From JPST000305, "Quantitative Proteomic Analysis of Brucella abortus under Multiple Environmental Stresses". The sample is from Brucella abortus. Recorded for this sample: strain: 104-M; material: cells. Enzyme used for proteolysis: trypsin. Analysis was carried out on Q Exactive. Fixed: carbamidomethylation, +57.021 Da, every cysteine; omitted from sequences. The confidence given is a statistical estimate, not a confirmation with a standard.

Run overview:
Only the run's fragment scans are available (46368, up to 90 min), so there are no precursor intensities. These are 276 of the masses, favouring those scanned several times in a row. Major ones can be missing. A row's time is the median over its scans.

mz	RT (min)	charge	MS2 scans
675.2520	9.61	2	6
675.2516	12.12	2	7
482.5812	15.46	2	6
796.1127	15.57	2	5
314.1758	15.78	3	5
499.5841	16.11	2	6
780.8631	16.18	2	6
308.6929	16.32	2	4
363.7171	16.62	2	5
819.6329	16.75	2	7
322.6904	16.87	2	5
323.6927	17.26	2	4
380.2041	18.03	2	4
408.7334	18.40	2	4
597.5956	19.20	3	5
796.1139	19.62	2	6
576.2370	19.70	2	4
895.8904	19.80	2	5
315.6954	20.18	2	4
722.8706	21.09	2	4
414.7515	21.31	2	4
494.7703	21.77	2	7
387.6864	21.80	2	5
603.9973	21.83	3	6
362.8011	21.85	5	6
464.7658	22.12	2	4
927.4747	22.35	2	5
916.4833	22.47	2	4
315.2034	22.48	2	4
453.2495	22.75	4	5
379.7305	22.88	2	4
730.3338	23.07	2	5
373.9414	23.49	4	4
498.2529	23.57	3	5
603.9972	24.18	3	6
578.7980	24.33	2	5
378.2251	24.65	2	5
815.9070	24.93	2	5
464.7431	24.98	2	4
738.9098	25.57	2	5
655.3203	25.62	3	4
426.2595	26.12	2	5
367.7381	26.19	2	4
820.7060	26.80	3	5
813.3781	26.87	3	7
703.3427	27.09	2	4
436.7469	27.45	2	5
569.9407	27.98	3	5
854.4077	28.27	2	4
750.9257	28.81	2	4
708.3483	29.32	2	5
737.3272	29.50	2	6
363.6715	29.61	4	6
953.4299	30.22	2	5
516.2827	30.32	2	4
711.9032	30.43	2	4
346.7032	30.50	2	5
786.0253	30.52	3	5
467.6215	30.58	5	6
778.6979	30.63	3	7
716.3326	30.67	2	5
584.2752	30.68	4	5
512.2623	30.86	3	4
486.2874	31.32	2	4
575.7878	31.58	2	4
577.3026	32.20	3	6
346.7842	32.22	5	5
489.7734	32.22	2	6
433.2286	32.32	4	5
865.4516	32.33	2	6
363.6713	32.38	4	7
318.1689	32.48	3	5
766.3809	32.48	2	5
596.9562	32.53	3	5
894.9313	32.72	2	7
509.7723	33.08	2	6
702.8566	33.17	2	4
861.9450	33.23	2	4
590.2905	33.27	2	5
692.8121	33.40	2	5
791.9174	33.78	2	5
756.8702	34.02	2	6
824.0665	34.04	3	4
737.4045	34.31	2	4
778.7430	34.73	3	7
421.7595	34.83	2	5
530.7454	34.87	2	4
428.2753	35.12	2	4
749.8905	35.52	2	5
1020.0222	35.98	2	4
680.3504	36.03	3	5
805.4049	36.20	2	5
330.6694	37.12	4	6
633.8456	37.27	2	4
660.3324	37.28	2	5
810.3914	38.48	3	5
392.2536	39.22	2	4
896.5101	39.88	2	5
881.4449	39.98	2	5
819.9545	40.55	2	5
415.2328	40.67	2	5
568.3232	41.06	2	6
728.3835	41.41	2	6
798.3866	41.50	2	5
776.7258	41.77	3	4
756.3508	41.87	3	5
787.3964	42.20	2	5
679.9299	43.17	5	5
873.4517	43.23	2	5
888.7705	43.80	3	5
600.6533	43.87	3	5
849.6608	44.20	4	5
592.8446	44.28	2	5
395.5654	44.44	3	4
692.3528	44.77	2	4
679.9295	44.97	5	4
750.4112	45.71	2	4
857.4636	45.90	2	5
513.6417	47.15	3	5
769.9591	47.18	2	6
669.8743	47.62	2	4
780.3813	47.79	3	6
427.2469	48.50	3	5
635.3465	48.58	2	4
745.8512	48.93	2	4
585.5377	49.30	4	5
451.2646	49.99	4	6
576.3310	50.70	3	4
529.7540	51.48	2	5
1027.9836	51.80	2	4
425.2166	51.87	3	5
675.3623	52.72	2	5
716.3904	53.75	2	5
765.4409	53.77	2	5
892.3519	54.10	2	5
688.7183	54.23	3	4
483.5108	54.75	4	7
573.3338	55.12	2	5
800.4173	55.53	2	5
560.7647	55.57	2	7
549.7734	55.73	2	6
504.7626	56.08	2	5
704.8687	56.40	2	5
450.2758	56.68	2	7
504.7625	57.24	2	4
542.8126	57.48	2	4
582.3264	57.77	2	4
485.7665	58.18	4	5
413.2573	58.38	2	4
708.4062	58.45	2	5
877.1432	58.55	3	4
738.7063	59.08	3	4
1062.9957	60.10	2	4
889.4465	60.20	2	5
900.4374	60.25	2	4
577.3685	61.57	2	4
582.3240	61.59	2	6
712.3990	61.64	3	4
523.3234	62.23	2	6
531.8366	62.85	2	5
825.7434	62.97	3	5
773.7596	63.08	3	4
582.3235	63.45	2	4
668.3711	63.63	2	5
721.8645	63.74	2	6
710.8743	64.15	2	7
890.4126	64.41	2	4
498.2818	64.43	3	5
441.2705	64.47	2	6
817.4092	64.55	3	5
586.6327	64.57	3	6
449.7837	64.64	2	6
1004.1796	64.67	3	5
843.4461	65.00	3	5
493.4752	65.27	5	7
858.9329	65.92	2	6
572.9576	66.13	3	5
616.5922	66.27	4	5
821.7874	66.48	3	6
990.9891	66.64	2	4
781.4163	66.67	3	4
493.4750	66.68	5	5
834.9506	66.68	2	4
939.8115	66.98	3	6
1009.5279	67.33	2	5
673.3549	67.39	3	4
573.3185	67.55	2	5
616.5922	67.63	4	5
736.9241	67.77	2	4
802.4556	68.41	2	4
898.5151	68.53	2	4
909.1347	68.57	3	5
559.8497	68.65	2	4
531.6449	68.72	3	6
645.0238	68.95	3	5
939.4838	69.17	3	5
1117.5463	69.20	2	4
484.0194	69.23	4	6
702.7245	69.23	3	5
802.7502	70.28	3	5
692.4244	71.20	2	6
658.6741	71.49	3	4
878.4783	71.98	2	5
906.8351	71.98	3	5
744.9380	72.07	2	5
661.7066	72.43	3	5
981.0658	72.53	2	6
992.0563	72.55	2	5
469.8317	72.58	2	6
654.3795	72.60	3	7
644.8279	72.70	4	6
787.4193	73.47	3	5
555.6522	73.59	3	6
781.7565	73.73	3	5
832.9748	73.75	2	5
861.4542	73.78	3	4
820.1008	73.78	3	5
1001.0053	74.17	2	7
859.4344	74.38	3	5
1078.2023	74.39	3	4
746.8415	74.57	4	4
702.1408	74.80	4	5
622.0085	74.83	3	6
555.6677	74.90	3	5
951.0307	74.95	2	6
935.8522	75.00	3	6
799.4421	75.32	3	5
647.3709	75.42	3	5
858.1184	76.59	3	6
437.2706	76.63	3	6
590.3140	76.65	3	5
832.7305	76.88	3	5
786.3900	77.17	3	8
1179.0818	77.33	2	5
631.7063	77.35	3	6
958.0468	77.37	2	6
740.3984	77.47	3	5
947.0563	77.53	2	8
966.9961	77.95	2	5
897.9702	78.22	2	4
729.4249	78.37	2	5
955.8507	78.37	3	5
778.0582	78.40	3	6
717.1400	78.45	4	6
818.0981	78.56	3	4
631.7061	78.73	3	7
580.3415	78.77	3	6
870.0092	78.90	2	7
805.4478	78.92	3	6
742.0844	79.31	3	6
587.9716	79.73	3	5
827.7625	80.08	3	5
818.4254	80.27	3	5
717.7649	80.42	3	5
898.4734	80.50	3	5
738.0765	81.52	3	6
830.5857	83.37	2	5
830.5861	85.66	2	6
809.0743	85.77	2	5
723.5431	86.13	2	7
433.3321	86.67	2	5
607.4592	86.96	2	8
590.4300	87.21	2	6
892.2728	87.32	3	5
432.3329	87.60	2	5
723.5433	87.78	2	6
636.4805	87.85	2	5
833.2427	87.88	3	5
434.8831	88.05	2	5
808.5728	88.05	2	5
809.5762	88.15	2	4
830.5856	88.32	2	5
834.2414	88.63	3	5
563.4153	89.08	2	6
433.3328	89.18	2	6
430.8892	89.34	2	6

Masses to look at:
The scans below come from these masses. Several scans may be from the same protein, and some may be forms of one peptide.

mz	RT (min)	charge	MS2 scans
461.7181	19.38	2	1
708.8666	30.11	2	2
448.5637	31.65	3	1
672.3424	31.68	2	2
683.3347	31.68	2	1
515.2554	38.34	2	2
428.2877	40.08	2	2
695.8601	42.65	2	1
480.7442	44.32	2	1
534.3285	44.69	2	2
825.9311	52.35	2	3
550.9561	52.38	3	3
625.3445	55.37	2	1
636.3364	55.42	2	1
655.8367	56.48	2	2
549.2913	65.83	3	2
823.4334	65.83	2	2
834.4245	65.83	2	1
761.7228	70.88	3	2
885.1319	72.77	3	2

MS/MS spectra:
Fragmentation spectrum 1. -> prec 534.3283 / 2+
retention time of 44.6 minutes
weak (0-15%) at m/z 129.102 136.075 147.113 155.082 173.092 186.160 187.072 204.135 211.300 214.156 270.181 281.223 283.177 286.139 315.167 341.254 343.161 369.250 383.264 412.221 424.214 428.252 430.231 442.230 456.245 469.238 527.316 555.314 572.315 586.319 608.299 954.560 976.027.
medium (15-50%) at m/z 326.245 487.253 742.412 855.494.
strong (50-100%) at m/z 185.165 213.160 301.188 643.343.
Labelled peaks:
147.113  y1
204.135  y2
301.188  y3
430.231  y4
487.253  y5
586.319  y6
643.343  y7
742.412  y8
855.494  y9
428.252  y9(2+)
954.560  y10
213.160  b2
326.245  b3
129.102  y1-18
283.177  y3-18
412.221  y4-18
469.238  y5-18
185.165  a2
155.082  internal-PG
187.072  internal-GE
270.181  internal-LVG
286.139  internal-VGE
343.161  internal-GVGE
369.250  internal-VLVG
Best match: IVLVGVGEPGK, 99%
From: Probable cytosol aminopeptidase (pepA, Q57E51)

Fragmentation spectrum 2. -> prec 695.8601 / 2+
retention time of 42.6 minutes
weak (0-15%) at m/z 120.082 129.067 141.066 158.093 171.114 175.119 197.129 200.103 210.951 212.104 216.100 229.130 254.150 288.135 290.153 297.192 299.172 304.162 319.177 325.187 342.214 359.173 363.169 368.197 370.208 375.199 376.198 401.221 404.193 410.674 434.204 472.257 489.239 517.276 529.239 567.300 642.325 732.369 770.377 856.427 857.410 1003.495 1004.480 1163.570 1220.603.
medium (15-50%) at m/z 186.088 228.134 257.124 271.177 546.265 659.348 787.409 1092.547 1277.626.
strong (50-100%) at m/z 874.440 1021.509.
Labelled peaks:
175.119  y1
304.162  y2
375.199  y3
489.239  y4
546.265  y5
659.348  y6
787.409  y7
874.440  y8
1021.509  y9
1092.547  y10
1220.603  y12
1277.626  y13
171.114  b2
228.134  b3
299.172  b4
370.208  b5
517.276  b6
732.369  b8
158.093  y1-17
529.239  y5-17
642.325  y6-17
770.377  y7-17
856.427  y8-18
857.410  y8-17
1003.495  y9-18
1004.480  y9-17
271.177  a4
342.214  a5
129.067  internal-GA
186.088  internal-NA
200.103  internal-GAA
216.100  internal-SQ
257.124  internal-GGAA
290.153  internal-AAF
363.169  internal-FSQ
434.204  internal-AFSQ
120.082  immonium F
Best match: IGGAAFSQIGNAER, 99%
From: Probable cytosol aminopeptidase (pepA, Q57E51)

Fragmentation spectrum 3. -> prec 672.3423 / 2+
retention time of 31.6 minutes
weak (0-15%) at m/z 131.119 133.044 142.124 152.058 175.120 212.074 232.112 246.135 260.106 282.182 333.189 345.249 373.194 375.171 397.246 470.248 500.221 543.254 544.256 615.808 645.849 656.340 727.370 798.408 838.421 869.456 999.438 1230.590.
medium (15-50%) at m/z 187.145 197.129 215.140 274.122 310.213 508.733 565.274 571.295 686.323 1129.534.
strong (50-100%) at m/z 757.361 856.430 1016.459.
Labelled peaks:
175.120  y1
333.189  y3
470.248  y4
571.295  y5
686.323  y6
757.361  y7
856.430  y8
1016.459  y9
508.733  y9(2+)
1129.534  y10
565.274  y10(2+)
1230.590  y11
215.140  b2
838.421  y8-18
999.438  y9-17
500.221  y9-17(2+)
197.129  b2-18
310.213  b3-18
187.145  a2
232.112  internal-CV-28
260.106  internal-CV
274.122  internal-IC
373.194  internal-ICV
375.171  internal-TIC
133.044  immonium C(cam)
Best match: ITICVADTHSAR, 99%
From: Probable cytosol aminopeptidase (pepA, Q57E51)

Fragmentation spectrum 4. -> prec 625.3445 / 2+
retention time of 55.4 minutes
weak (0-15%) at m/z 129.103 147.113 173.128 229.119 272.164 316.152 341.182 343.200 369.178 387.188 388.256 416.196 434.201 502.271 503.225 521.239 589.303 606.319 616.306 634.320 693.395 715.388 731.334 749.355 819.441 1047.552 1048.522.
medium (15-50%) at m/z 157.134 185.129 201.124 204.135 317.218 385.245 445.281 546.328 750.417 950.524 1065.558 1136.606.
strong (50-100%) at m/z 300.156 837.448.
Labelled peaks:
147.113  y1
204.135  y2
317.218  y3
388.256  y4
445.281  y5
546.328  y6
693.395  y7
750.417  y8
837.448  y9
1065.558  y11
1136.606  y12
185.129  b2
300.156  b3
129.103  y1-18
819.441  y9-18
1047.552  y11-18
157.134  a2
272.164  a3
173.128  internal-IS-28
201.124  internal-IS
229.119  internal-DI
316.152  internal-DIS
343.200  internal-TGAL
387.188  internal-ADIS
Best match: IADISGFTGALGK, 99%
From: Probable cytosol aminopeptidase (pepA, Q57E51)

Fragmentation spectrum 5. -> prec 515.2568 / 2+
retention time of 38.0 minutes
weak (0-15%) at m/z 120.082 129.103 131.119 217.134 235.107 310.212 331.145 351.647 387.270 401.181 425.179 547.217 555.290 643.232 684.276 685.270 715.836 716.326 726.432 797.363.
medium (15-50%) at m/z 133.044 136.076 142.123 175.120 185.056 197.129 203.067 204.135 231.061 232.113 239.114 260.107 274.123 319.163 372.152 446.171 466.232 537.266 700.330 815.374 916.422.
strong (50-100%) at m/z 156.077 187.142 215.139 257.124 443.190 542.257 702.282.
Against scan 3, this peptide measures about 314.17 Da lighter. Shared peaks include that scan's b2. Shifted by that mass: scan 3's y4 to 156.077 (y1 here), y5 to 257.124 (y2 here), y6 to 372.152 (y3 here), y7 to 443.190 (y4 here), y8 to 542.257 (y5 here).
Labelled peaks:
156.077  y1
257.124  y2
372.152  y3
443.190  y4
542.257  y5
702.282  y6
351.647  y6(2+)
815.374  y7
916.422  y8
215.139  b2
239.114  y2-18
425.179  y4-18
684.276  y6-18
797.363  y7-18
197.129  b2-18
310.212  b3-18
187.142  a2
232.113  internal-CV-28
260.107  internal-CV
274.123  internal-IC
331.145  internal-CVA
446.171  internal-CVAD
133.044  immonium C(cam)
Best match: ITICVADTH, 99%
From: Probable cytosol aminopeptidase (pepA, Q57E51)

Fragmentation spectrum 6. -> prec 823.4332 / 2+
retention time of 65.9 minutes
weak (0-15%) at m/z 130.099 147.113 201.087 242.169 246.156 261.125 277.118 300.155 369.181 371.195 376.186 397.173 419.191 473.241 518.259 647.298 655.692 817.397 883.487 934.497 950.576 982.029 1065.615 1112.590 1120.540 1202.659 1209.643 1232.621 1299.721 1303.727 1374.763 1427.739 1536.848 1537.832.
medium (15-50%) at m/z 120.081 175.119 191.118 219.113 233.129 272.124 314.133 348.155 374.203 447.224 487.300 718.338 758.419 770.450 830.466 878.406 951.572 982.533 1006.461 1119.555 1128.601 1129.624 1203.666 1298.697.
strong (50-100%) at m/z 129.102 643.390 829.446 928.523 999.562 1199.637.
Labelled peaks:
175.119  y1
246.156  y2
487.300  y4
643.390  y6
758.419  y7
829.446  y8
928.523  y9
999.562  y10
1128.601  y11
1199.637  y12
1298.697  y13
1427.739  y14
219.113  b2
348.155  b3
447.224  b4
518.259  b5
647.298  b6
718.338  b7
817.397  b8
982.533  y10-17
191.118  a2
201.087  internal-AE
272.124  internal-AEA
277.118  internal-FE
300.155  internal-EVA
371.195  internal-VAEA
376.186  internal-FEV
120.081  immonium F
Best match: AFEVAEAVADGVIQAR, 99%
From: Probable cytosol aminopeptidase (pepA, Q57E51)

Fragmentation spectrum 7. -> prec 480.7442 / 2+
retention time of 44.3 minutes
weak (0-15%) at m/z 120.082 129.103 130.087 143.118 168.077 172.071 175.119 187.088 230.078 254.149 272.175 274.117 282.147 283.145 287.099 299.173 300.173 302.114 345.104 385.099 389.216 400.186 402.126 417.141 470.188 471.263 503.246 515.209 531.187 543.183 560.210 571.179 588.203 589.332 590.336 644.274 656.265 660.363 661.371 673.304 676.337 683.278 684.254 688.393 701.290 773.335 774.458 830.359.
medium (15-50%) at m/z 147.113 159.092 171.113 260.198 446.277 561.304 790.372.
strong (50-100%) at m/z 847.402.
Labelled peaks:
147.113  y1
260.198  y2
446.277  y3
561.304  y4
676.337  y5
790.372  y6
847.402  y7
171.113  b2
400.186  b4
515.209  b5
701.290  b6
129.103  y1-18
130.087  y1-17
683.278  b6-18
143.118  a2
172.071  internal-GN
230.078  internal-ND
272.175  internal-WL-28
274.117  internal-DW-28
287.099  internal-GND
300.173  internal-WL
302.114  internal-DW
345.104  internal-NDD
402.126  internal-GNDD
417.141  internal-DDW
531.187  internal-NDDW
159.092  immonium W
Best match: LGNDDWLK, 99%
From: Probable cytosol aminopeptidase (pepA, Q57E51)

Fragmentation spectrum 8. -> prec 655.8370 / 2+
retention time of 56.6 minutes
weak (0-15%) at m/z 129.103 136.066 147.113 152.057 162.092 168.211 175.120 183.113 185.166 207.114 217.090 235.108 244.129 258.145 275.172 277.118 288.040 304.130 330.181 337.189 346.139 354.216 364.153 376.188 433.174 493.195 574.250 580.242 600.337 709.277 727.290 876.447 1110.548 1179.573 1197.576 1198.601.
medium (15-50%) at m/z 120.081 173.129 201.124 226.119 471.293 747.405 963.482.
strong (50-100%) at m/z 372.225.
Labelled peaks:
147.113  y1
275.172  y2
372.225  y3
471.293  y4
600.337  y5
747.405  y6
876.447  y7
963.482  y8
1110.548  y9
1197.576  y10
201.124  b2
129.103  y1-18
258.145  y2-17
354.216  y3-18
1179.573  y10-18
183.113  b2-18
330.181  b3-18
173.129  a2
207.114  internal-SF-28
226.119  internal-PQ
235.108  internal-SF
277.118  internal-EF
346.139  internal-FSE-18
364.153  internal-FSE
376.188  internal-FEV
493.195  internal-SEFE
120.081  immonium F
Best match: ISFSEFEVPQK, 99%
From: Probable cytosol aminopeptidase (pepA, Q57E51)

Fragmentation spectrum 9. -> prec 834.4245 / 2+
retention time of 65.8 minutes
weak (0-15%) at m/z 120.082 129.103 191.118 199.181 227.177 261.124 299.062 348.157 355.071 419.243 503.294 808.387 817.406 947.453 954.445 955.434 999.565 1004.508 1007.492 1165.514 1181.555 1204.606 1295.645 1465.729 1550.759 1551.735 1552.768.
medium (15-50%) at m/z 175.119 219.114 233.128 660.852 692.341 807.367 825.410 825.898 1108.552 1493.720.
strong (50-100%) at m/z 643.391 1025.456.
Labelled peaks: nothing assigned
Best match: not identified

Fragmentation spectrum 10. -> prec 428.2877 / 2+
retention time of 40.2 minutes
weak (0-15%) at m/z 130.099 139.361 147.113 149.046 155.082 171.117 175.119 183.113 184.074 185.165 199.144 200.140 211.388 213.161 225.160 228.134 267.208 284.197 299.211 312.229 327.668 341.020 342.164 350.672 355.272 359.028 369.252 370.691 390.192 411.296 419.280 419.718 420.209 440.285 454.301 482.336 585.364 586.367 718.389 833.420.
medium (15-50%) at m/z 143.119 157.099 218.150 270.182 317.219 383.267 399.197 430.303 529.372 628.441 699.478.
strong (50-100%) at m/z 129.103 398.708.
Labelled peaks:
147.113  y1
218.150  y2
317.219  y3
430.303  y4
529.372  y5
628.441  y6
699.478  y7
157.099  b2
228.134  b3
299.211  y3-18
129.103  a2
200.140  a3
419.280  p-18(2+)
185.165  internal-VL-28
199.144  internal-VV
213.161  internal-VL
270.182  internal-VAV
284.197  internal-LVA
312.229  internal-VVL
369.252  internal-VAVV
383.267  internal-AVVL
411.296  internal-VVLV
Best match: GVAVVLVAK, 99%
From: Probable cytosol aminopeptidase (pepA, Q57E51)

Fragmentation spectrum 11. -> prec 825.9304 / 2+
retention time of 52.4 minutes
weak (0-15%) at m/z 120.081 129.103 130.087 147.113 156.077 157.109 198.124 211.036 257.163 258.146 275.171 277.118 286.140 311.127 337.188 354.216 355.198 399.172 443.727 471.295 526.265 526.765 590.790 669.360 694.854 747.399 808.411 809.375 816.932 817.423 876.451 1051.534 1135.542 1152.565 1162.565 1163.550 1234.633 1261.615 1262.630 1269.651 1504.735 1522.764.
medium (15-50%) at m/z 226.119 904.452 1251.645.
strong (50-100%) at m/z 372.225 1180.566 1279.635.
Against scan 8, this peptide measures about 340.19 Da heavier. The peaks in common include scan 8's y1, y2, y3, y4, y6 and y7.
Labelled peaks:
147.113  y1
275.171  y2
372.225  y3
471.295  y4
747.399  y6
876.451  y7
904.452  b8
1051.534  b9
526.265  b9(2+)
1180.566  b10
590.790  b10(2+)
1279.635  b11
1504.735  b13
129.103  y1-18
130.087  y1-17
257.163  y2-18
258.146  y2-17
354.216  y3-18
355.198  y3-17
443.727  b8-18(2+)
1162.565  b10-18
1163.550  b10-17
1261.615  b11-18
1152.565  a10
1251.645  a11
816.932  p-18(2+)
817.423  p-17(2+)
198.124  internal-PQ-28
226.119  internal-PQ
277.118  internal-EF
120.081  immonium F
526.765  b9(2+) iso1
Best match: RPSISFSEFEVPQK, 99%
From: Probable cytosol aminopeptidase (pepA, Q57E51)

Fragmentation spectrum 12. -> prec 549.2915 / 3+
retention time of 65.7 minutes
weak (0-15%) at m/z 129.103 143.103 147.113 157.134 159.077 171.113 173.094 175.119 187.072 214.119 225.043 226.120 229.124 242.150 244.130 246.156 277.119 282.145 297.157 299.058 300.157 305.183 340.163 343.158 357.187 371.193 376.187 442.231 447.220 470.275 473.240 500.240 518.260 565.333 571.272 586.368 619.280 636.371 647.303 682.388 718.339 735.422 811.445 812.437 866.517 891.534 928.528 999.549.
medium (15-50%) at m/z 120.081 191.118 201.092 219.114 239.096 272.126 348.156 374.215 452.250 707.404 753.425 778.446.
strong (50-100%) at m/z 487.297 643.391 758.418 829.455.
The same neutral mass as scan 6, in a different charge state and at about the same time. Shared peaks include that scan's y1, y2, y4, y6, y7, y8, y9 and y10.
Labelled peaks:
175.119  y1
246.156  y2
374.215  y3
487.297  y4
586.368  y5
643.391  y6
758.418  y7
829.455  y8
928.528  y9
999.549  y10
219.114  b2
348.156  b3
447.220  b4
518.260  b5
647.303  b6
718.339  b7
357.187  y3-17
470.275  y4-17
811.445  y8-18
812.437  y8-17
191.118  a2
159.077  internal-AD-28
171.113  internal-VA
187.072  internal-AD
242.150  internal-IQ
272.126  internal-AEA
277.119  internal-FE
282.145  internal-EVA-18
300.157  internal-EVA
371.193  internal-VAEA
376.187  internal-FEV
120.081  immonium F
Best match: AFEVAEAVADGVIQAR, 99%
From: Probable cytosol aminopeptidase (pepA, Q57E51)

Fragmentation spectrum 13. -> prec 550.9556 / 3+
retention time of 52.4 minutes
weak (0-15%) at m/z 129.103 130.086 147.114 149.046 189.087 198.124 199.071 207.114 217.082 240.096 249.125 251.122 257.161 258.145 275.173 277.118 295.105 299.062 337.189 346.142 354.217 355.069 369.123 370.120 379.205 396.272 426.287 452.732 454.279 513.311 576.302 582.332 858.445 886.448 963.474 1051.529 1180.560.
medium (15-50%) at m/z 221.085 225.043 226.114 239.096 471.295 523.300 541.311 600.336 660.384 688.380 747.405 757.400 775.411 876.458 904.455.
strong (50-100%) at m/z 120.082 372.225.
Same neutral mass as scan 11, in a different charge state and at about the same time. Shared peaks include scan 11's b9, b10, y1, y2, y3, y4, y6 and y7.
Labelled peaks:
147.114  y1
275.173  y2
372.225  y3
471.295  y4
600.336  y5
747.405  y6
876.458  y7
963.474  y8
454.279  b4
541.311  b5
688.380  b6
775.411  b7
904.455  b8
452.732  b8(2+)
1051.529  b9
1180.560  b10
129.103  y1-18
130.086  y1-17
257.161  y2-18
258.145  y2-17
354.217  y3-18
582.332  y5-18
858.445  y7-18
523.300  b5-18
757.400  b7-18
379.205  b7-18(2+)
886.448  b8-18
426.287  a4
660.384  a6
189.087  internal-SE-28
199.071  internal-SE-18
217.082  internal-SE
249.125  internal-EF-28
277.118  internal-EF
120.082  immonium F
Best match: RPSISFSEFEVPQK, 99%
From: Probable cytosol aminopeptidase (pepA, Q57E51)

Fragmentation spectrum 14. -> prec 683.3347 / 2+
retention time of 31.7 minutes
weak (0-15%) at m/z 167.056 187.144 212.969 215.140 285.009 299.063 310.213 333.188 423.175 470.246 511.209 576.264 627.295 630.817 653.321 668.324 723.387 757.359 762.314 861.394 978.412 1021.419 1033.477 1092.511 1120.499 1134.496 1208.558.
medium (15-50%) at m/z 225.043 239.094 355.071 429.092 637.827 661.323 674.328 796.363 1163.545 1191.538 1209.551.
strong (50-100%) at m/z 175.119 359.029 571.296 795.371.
Relative to scan 3, the neutral mass is about 21.98 Da heavier. Recurring here: scan 3's b2, y1, y3, y4 and y5. Shifted by that mass, divided by the ion's charge: scan 3's y10(2+) to 576.264.
Labelled peaks:
175.119  y1
333.188  y3
470.246  y4
571.296  y5
576.264  y10(2+)
215.140  b2
795.371  b7
1033.477  b9
1120.499  b10
1191.538  b11
762.314  y7-17
861.394  y8-17
1021.419  y9-17
511.209  y9-17(2+)
1134.496  y10-17
310.213  b3-18
187.144  a2
1092.511  a10
1163.545  a11
674.328  p-18(2+)
Best match: ITICVADTHSAR, carrying a sodium ion in place of a proton (+21.982 Da) at an undetermined site, 90%
From: Probable cytosol aminopeptidase (pepA, Q57E51)

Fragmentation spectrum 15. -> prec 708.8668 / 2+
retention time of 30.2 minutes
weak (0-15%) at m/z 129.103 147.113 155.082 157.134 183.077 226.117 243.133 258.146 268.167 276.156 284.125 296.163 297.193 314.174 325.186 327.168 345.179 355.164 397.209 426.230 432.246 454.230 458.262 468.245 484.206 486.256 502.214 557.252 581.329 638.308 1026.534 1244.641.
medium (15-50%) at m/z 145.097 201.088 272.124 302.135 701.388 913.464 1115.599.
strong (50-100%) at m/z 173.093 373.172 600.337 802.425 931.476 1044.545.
Labelled peaks:
147.113  y1
276.156  y2
432.246  y4
600.337  y6
701.388  y7
802.425  y8
931.476  y9
1115.599  y11
1244.641  y12
173.093  b2
302.135  b3
373.172  b4
486.256  b5
129.103  y1-18
258.146  y2-18
913.464  y9-18
155.082  b2-18
284.125  b3-18
355.164  b4-18
468.245  b5-18
145.097  a2
345.179  a4
458.262  a5
183.077  internal-AE-18
201.088  internal-AE
226.117  internal-PAG
243.133  internal-IE
272.124  internal-AEA
296.163  internal-EAI-18
314.174  internal-EAI
325.186  internal-PAGV
327.168  internal-TPAG
454.230  internal-PAGVE
Best match: TAEAIETTPAGVEK, 99%
From: Probable cytosol aminopeptidase (pepA, Q57E51)

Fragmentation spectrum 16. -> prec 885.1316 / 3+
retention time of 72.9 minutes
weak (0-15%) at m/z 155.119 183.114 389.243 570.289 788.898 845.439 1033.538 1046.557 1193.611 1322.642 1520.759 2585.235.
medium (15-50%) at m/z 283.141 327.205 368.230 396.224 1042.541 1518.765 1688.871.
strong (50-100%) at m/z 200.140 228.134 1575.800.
Labelled peaks:
389.243  y3
1046.557  y9
1193.611  y10
1322.642  y11
1518.765  y13
1575.800  y14
1688.871  y15
1042.541  y19(2+)
228.134  b2
327.205  b3
570.289  b5
1033.538  y19-18(2+)
200.140  a2
283.141  internal-PAN
396.224  internal-PANI
Best match: NLVNEPANILGPVEFAEEAEKLEK, 90%
From: Probable cytosol aminopeptidase (pepA, Q57E51)

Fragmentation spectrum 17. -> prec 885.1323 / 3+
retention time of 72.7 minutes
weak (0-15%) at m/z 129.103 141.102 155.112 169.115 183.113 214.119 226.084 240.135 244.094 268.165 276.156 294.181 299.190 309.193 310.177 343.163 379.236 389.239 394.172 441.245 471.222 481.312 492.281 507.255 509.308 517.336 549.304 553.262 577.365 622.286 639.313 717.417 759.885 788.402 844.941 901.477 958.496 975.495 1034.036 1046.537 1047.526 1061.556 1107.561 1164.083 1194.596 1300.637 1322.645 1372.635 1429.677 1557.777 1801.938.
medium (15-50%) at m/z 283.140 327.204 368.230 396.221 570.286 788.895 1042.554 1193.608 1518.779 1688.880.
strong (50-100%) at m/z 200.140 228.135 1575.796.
Same precursor as scan 16 and at about the same time. Recurring here: scan 16's y3, y9, y10, y11, y13, y14, y15 and y19(2+).
Labelled peaks:
276.156  y2
389.239  y3
517.336  y4
717.417  y6
975.495  y8
1046.537  y9
1193.608  y10
1322.645  y11
1518.779  y13
759.885  y13(2+)
1575.796  y14
788.402  y14(2+)
1688.880  y15
844.941  y15(2+)
1801.938  y16
901.477  y16(2+)
958.496  y17(2+)
1042.554  y19(2+)
1164.083  y21(2+)
228.135  b2
327.204  b3
441.245  b4
570.286  b5
129.103  y1-18
1557.777  y14-18
1034.036  y19-17(2+)
309.193  b3-18
310.177  b3-17
553.262  b5-17
1061.556  b10-17
200.140  a2
214.119  internal-VN
226.084  internal-NE-18
244.094  internal-NE
268.165  internal-LGP
283.140  internal-PAN
343.163  internal-VNE
509.308  internal-PANIL
Best match: NLVNEPANILGPVEFAEEAEKLEK, 99%
From: Probable cytosol aminopeptidase (pepA, Q57E51)

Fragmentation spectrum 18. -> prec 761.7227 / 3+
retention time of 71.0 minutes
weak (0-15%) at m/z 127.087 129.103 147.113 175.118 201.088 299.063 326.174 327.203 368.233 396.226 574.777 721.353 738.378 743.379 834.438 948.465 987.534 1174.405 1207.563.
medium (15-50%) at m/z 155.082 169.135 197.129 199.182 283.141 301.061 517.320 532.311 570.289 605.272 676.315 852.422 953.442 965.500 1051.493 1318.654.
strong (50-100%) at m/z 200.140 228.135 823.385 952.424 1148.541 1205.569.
Compared with scan 16, this peptide measures about 370.23 Da lighter. The peaks in common include that scan's b2, b3 and b5. Shifted by that mass: scan 16's y9 to 676.315 (y6 here), y10 to 823.385 (y7 here), y11 to 952.424 (y8 here), y13 to 1148.541 (y10 here), y14 to 1205.569 (y11 here).
Labelled peaks:
147.113  y1
605.272  y5
676.315  y6
823.385  y7
952.424  y8
1051.493  y9
1148.541  y10
574.777  y10(2+)
1205.569  y11
1318.654  y12
228.135  b2
327.203  b3
570.289  b5
738.378  b7
852.422  b8
965.500  b9
129.103  y1-18
721.353  b7-17
200.140  a2
127.087  internal-GP-28
155.082  internal-GP
169.135  internal-PV-28
197.129  internal-PV
201.088  internal-AE
283.141  internal-PAN
326.174  internal-PVE
396.226  internal-PANI
Best match: NLVNEPANILGPVEFAEEAEK, 99%
From: Probable cytosol aminopeptidase (pepA, Q57E51)

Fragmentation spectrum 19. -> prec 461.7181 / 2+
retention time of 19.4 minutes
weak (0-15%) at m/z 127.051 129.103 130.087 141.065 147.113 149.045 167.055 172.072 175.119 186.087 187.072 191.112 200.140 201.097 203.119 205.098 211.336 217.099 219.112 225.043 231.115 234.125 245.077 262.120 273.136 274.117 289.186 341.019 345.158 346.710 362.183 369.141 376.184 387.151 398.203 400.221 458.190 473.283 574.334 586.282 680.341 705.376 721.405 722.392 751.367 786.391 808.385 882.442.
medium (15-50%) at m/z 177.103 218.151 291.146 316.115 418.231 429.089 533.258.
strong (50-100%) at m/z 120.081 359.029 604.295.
Labelled peaks:
147.113  y1
218.151  y2
289.186  y3
418.231  y4
533.258  y5
604.295  y6
751.367  y7
376.184  y7(2+)
808.385  y8
172.072  b3
129.103  y1-18
130.087  y1-17
200.140  y2-18
400.221  y4-18
586.282  y6-18
177.103  internal-GF-28
187.072  internal-AD
205.098  internal-GF
219.112  internal-FA
245.077  internal-DE
262.120  internal-GGF
316.115  internal-ADE
387.151  internal-ADEA
120.081  immonium F
Best match: GGGFADEAAK, 99%
From: Probable cytosol aminopeptidase (pepA, Q57E51)

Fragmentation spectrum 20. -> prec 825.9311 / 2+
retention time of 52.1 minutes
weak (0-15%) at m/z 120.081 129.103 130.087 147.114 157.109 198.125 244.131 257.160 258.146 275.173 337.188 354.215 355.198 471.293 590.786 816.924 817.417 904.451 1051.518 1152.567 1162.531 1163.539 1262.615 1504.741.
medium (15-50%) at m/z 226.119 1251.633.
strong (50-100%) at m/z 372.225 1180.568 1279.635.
Same precursor as scan 11 and at about the same time. Shared peaks include that scan's b10, b10(2+), b11, b13, y1, y2, y3 and y4.
Labelled peaks:
147.114  y1
275.173  y2
372.225  y3
471.293  y4
904.451  b8
1051.518  b9
1180.568  b10
590.786  b10(2+)
1279.635  b11
1504.741  b13
129.103  y1-18
130.087  y1-17
257.160  y2-18
258.146  y2-17
354.215  y3-18
355.198  y3-17
1163.539  b10-17
1262.615  b11-17
1152.567  a10
1251.633  a11
816.924  p-18(2+)
817.417  p-17(2+)
198.125  internal-PQ-28
226.119  internal-PQ
120.081  immonium F
Best match: RPSISFSEFEVPQK, 90%
From: Probable cytosol aminopeptidase (pepA, Q57E51)

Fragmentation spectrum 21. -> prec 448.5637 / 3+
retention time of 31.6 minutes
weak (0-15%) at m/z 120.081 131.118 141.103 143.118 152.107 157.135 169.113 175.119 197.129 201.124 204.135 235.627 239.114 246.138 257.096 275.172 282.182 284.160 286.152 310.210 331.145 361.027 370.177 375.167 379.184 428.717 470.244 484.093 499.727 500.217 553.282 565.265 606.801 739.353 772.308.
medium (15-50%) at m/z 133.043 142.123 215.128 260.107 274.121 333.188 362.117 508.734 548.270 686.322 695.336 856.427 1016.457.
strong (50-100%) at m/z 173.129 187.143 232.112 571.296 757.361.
The same neutral mass as scan 3, in a different charge state and at about the same time. Shared peaks include scan 3's y3, y4, y5, y6, y7, y8, y9 and y9(2+).
Labelled peaks:
175.119  y1
333.188  y3
470.244  y4
235.627  y4(2+)
571.296  y5
286.152  y5(2+)
686.322  y6
757.361  y7
379.184  y7(2+)
856.427  y8
428.717  y8(2+)
1016.457  y9
508.734  y9(2+)
553.282  y5-18
739.353  y7-18
370.177  y7-18(2+)
499.727  y9-18(2+)
500.217  y9-17(2+)
197.129  b2-18
310.210  b3-18
187.143  a2
232.112  internal-CV-28
239.114  internal-TH
260.107  internal-CV
274.121  internal-IC
331.145  internal-CVA
375.167  internal-TIC
133.043  immonium C(cam)
Best match: ITICVADTHSAR, 99%
From: Probable cytosol aminopeptidase (pepA, Q57E51)

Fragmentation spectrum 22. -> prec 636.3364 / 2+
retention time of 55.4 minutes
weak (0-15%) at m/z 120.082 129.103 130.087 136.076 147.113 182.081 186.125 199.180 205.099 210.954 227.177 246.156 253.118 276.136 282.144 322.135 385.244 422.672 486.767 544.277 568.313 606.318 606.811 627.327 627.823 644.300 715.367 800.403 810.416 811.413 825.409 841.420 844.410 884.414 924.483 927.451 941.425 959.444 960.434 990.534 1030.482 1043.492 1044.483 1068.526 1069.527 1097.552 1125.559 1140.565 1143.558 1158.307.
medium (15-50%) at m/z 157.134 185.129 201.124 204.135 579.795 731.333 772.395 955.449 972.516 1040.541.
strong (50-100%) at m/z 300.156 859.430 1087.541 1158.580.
Labelled peaks: nothing assigned
Best match: unknown

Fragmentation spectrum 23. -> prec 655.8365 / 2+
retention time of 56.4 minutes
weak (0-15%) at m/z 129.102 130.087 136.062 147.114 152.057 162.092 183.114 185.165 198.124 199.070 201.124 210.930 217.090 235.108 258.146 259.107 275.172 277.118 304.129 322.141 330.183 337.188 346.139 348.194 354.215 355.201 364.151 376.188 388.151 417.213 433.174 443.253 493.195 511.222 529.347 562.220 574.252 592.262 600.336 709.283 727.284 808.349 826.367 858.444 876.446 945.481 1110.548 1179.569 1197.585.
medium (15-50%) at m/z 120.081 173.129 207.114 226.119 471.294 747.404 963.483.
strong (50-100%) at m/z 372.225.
Same precursor as scan 8 and at about the same time. Shared peaks include scan 8's y3, y4, y5, y6, y7, y8, y9 and y10.
Labelled peaks:
147.114  y1
275.172  y2
372.225  y3
471.294  y4
600.336  y5
747.404  y6
876.446  y7
963.483  y8
1110.548  y9
1197.585  y10
201.124  b2
348.194  b3
129.102  y1-18
130.087  y1-17
258.146  y2-17
354.215  y3-18
355.201  y3-17
858.444  y7-18
1179.569  y10-18
183.114  b2-18
330.183  b3-18
417.213  b4-18
173.129  a2
198.124  internal-PQ-28
207.114  internal-SF-28
226.119  internal-PQ
235.108  internal-SF
259.107  internal-EF-18
277.118  internal-EF
304.129  internal-SFS-18
322.141  internal-SFS
346.139  internal-FSE-18
364.151  internal-FSE
376.188  internal-FEV
493.195  internal-SEFE
511.222  internal-FSEF
120.081  immonium F
Best match: ISFSEFEVPQK, 99%
From: Probable cytosol aminopeptidase (pepA, Q57E51)

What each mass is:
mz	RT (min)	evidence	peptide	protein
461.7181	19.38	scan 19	GGGFADEAAK	pepA
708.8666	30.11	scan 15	TAEAIETTPAGVEK	pepA
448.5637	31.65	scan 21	ITICVADTHSAR	pepA
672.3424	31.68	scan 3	ITICVADTHSAR	pepA
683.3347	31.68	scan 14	ITICVADTHSAR plus a sodium ion in place of a proton (+21.982 Da), site not determined	pepA
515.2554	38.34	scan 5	ITICVADTH	pepA
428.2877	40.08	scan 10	GVAVVLVAK	pepA
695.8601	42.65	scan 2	IGGAAFSQIGNAER	pepA
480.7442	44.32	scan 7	LGNDDWLK	pepA
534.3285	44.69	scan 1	IVLVGVGEPGK	pepA
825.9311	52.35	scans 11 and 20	RPSISFSEFEVPQK	pepA
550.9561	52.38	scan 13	RPSISFSEFEVPQK	pepA
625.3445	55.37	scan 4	IADISGFTGALGK	pepA
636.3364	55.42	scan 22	not assigned	-
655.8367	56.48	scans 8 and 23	ISFSEFEVPQK	pepA
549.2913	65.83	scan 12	AFEVAEAVADGVIQAR	pepA
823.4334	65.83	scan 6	AFEVAEAVADGVIQAR	pepA
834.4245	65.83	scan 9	not assigned	-
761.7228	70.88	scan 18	NLVNEPANILGPVEFAEEAEK	pepA
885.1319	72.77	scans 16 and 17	NLVNEPANILGPVEFAEEAEKLEK	pepA

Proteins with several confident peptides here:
- Scans 1, 2, 3, 4, 5, 6, 7, 8, 10, 11, 12, 13, 14, 15, 16, 17, 18, 19, 20, 21 and 23: 14 peptides of Probable cytosol aminopeptidase (pepA, Q57E51). These scans cover residues 4-36, 47-106, 157-168 and 170-209 of its 497 residues.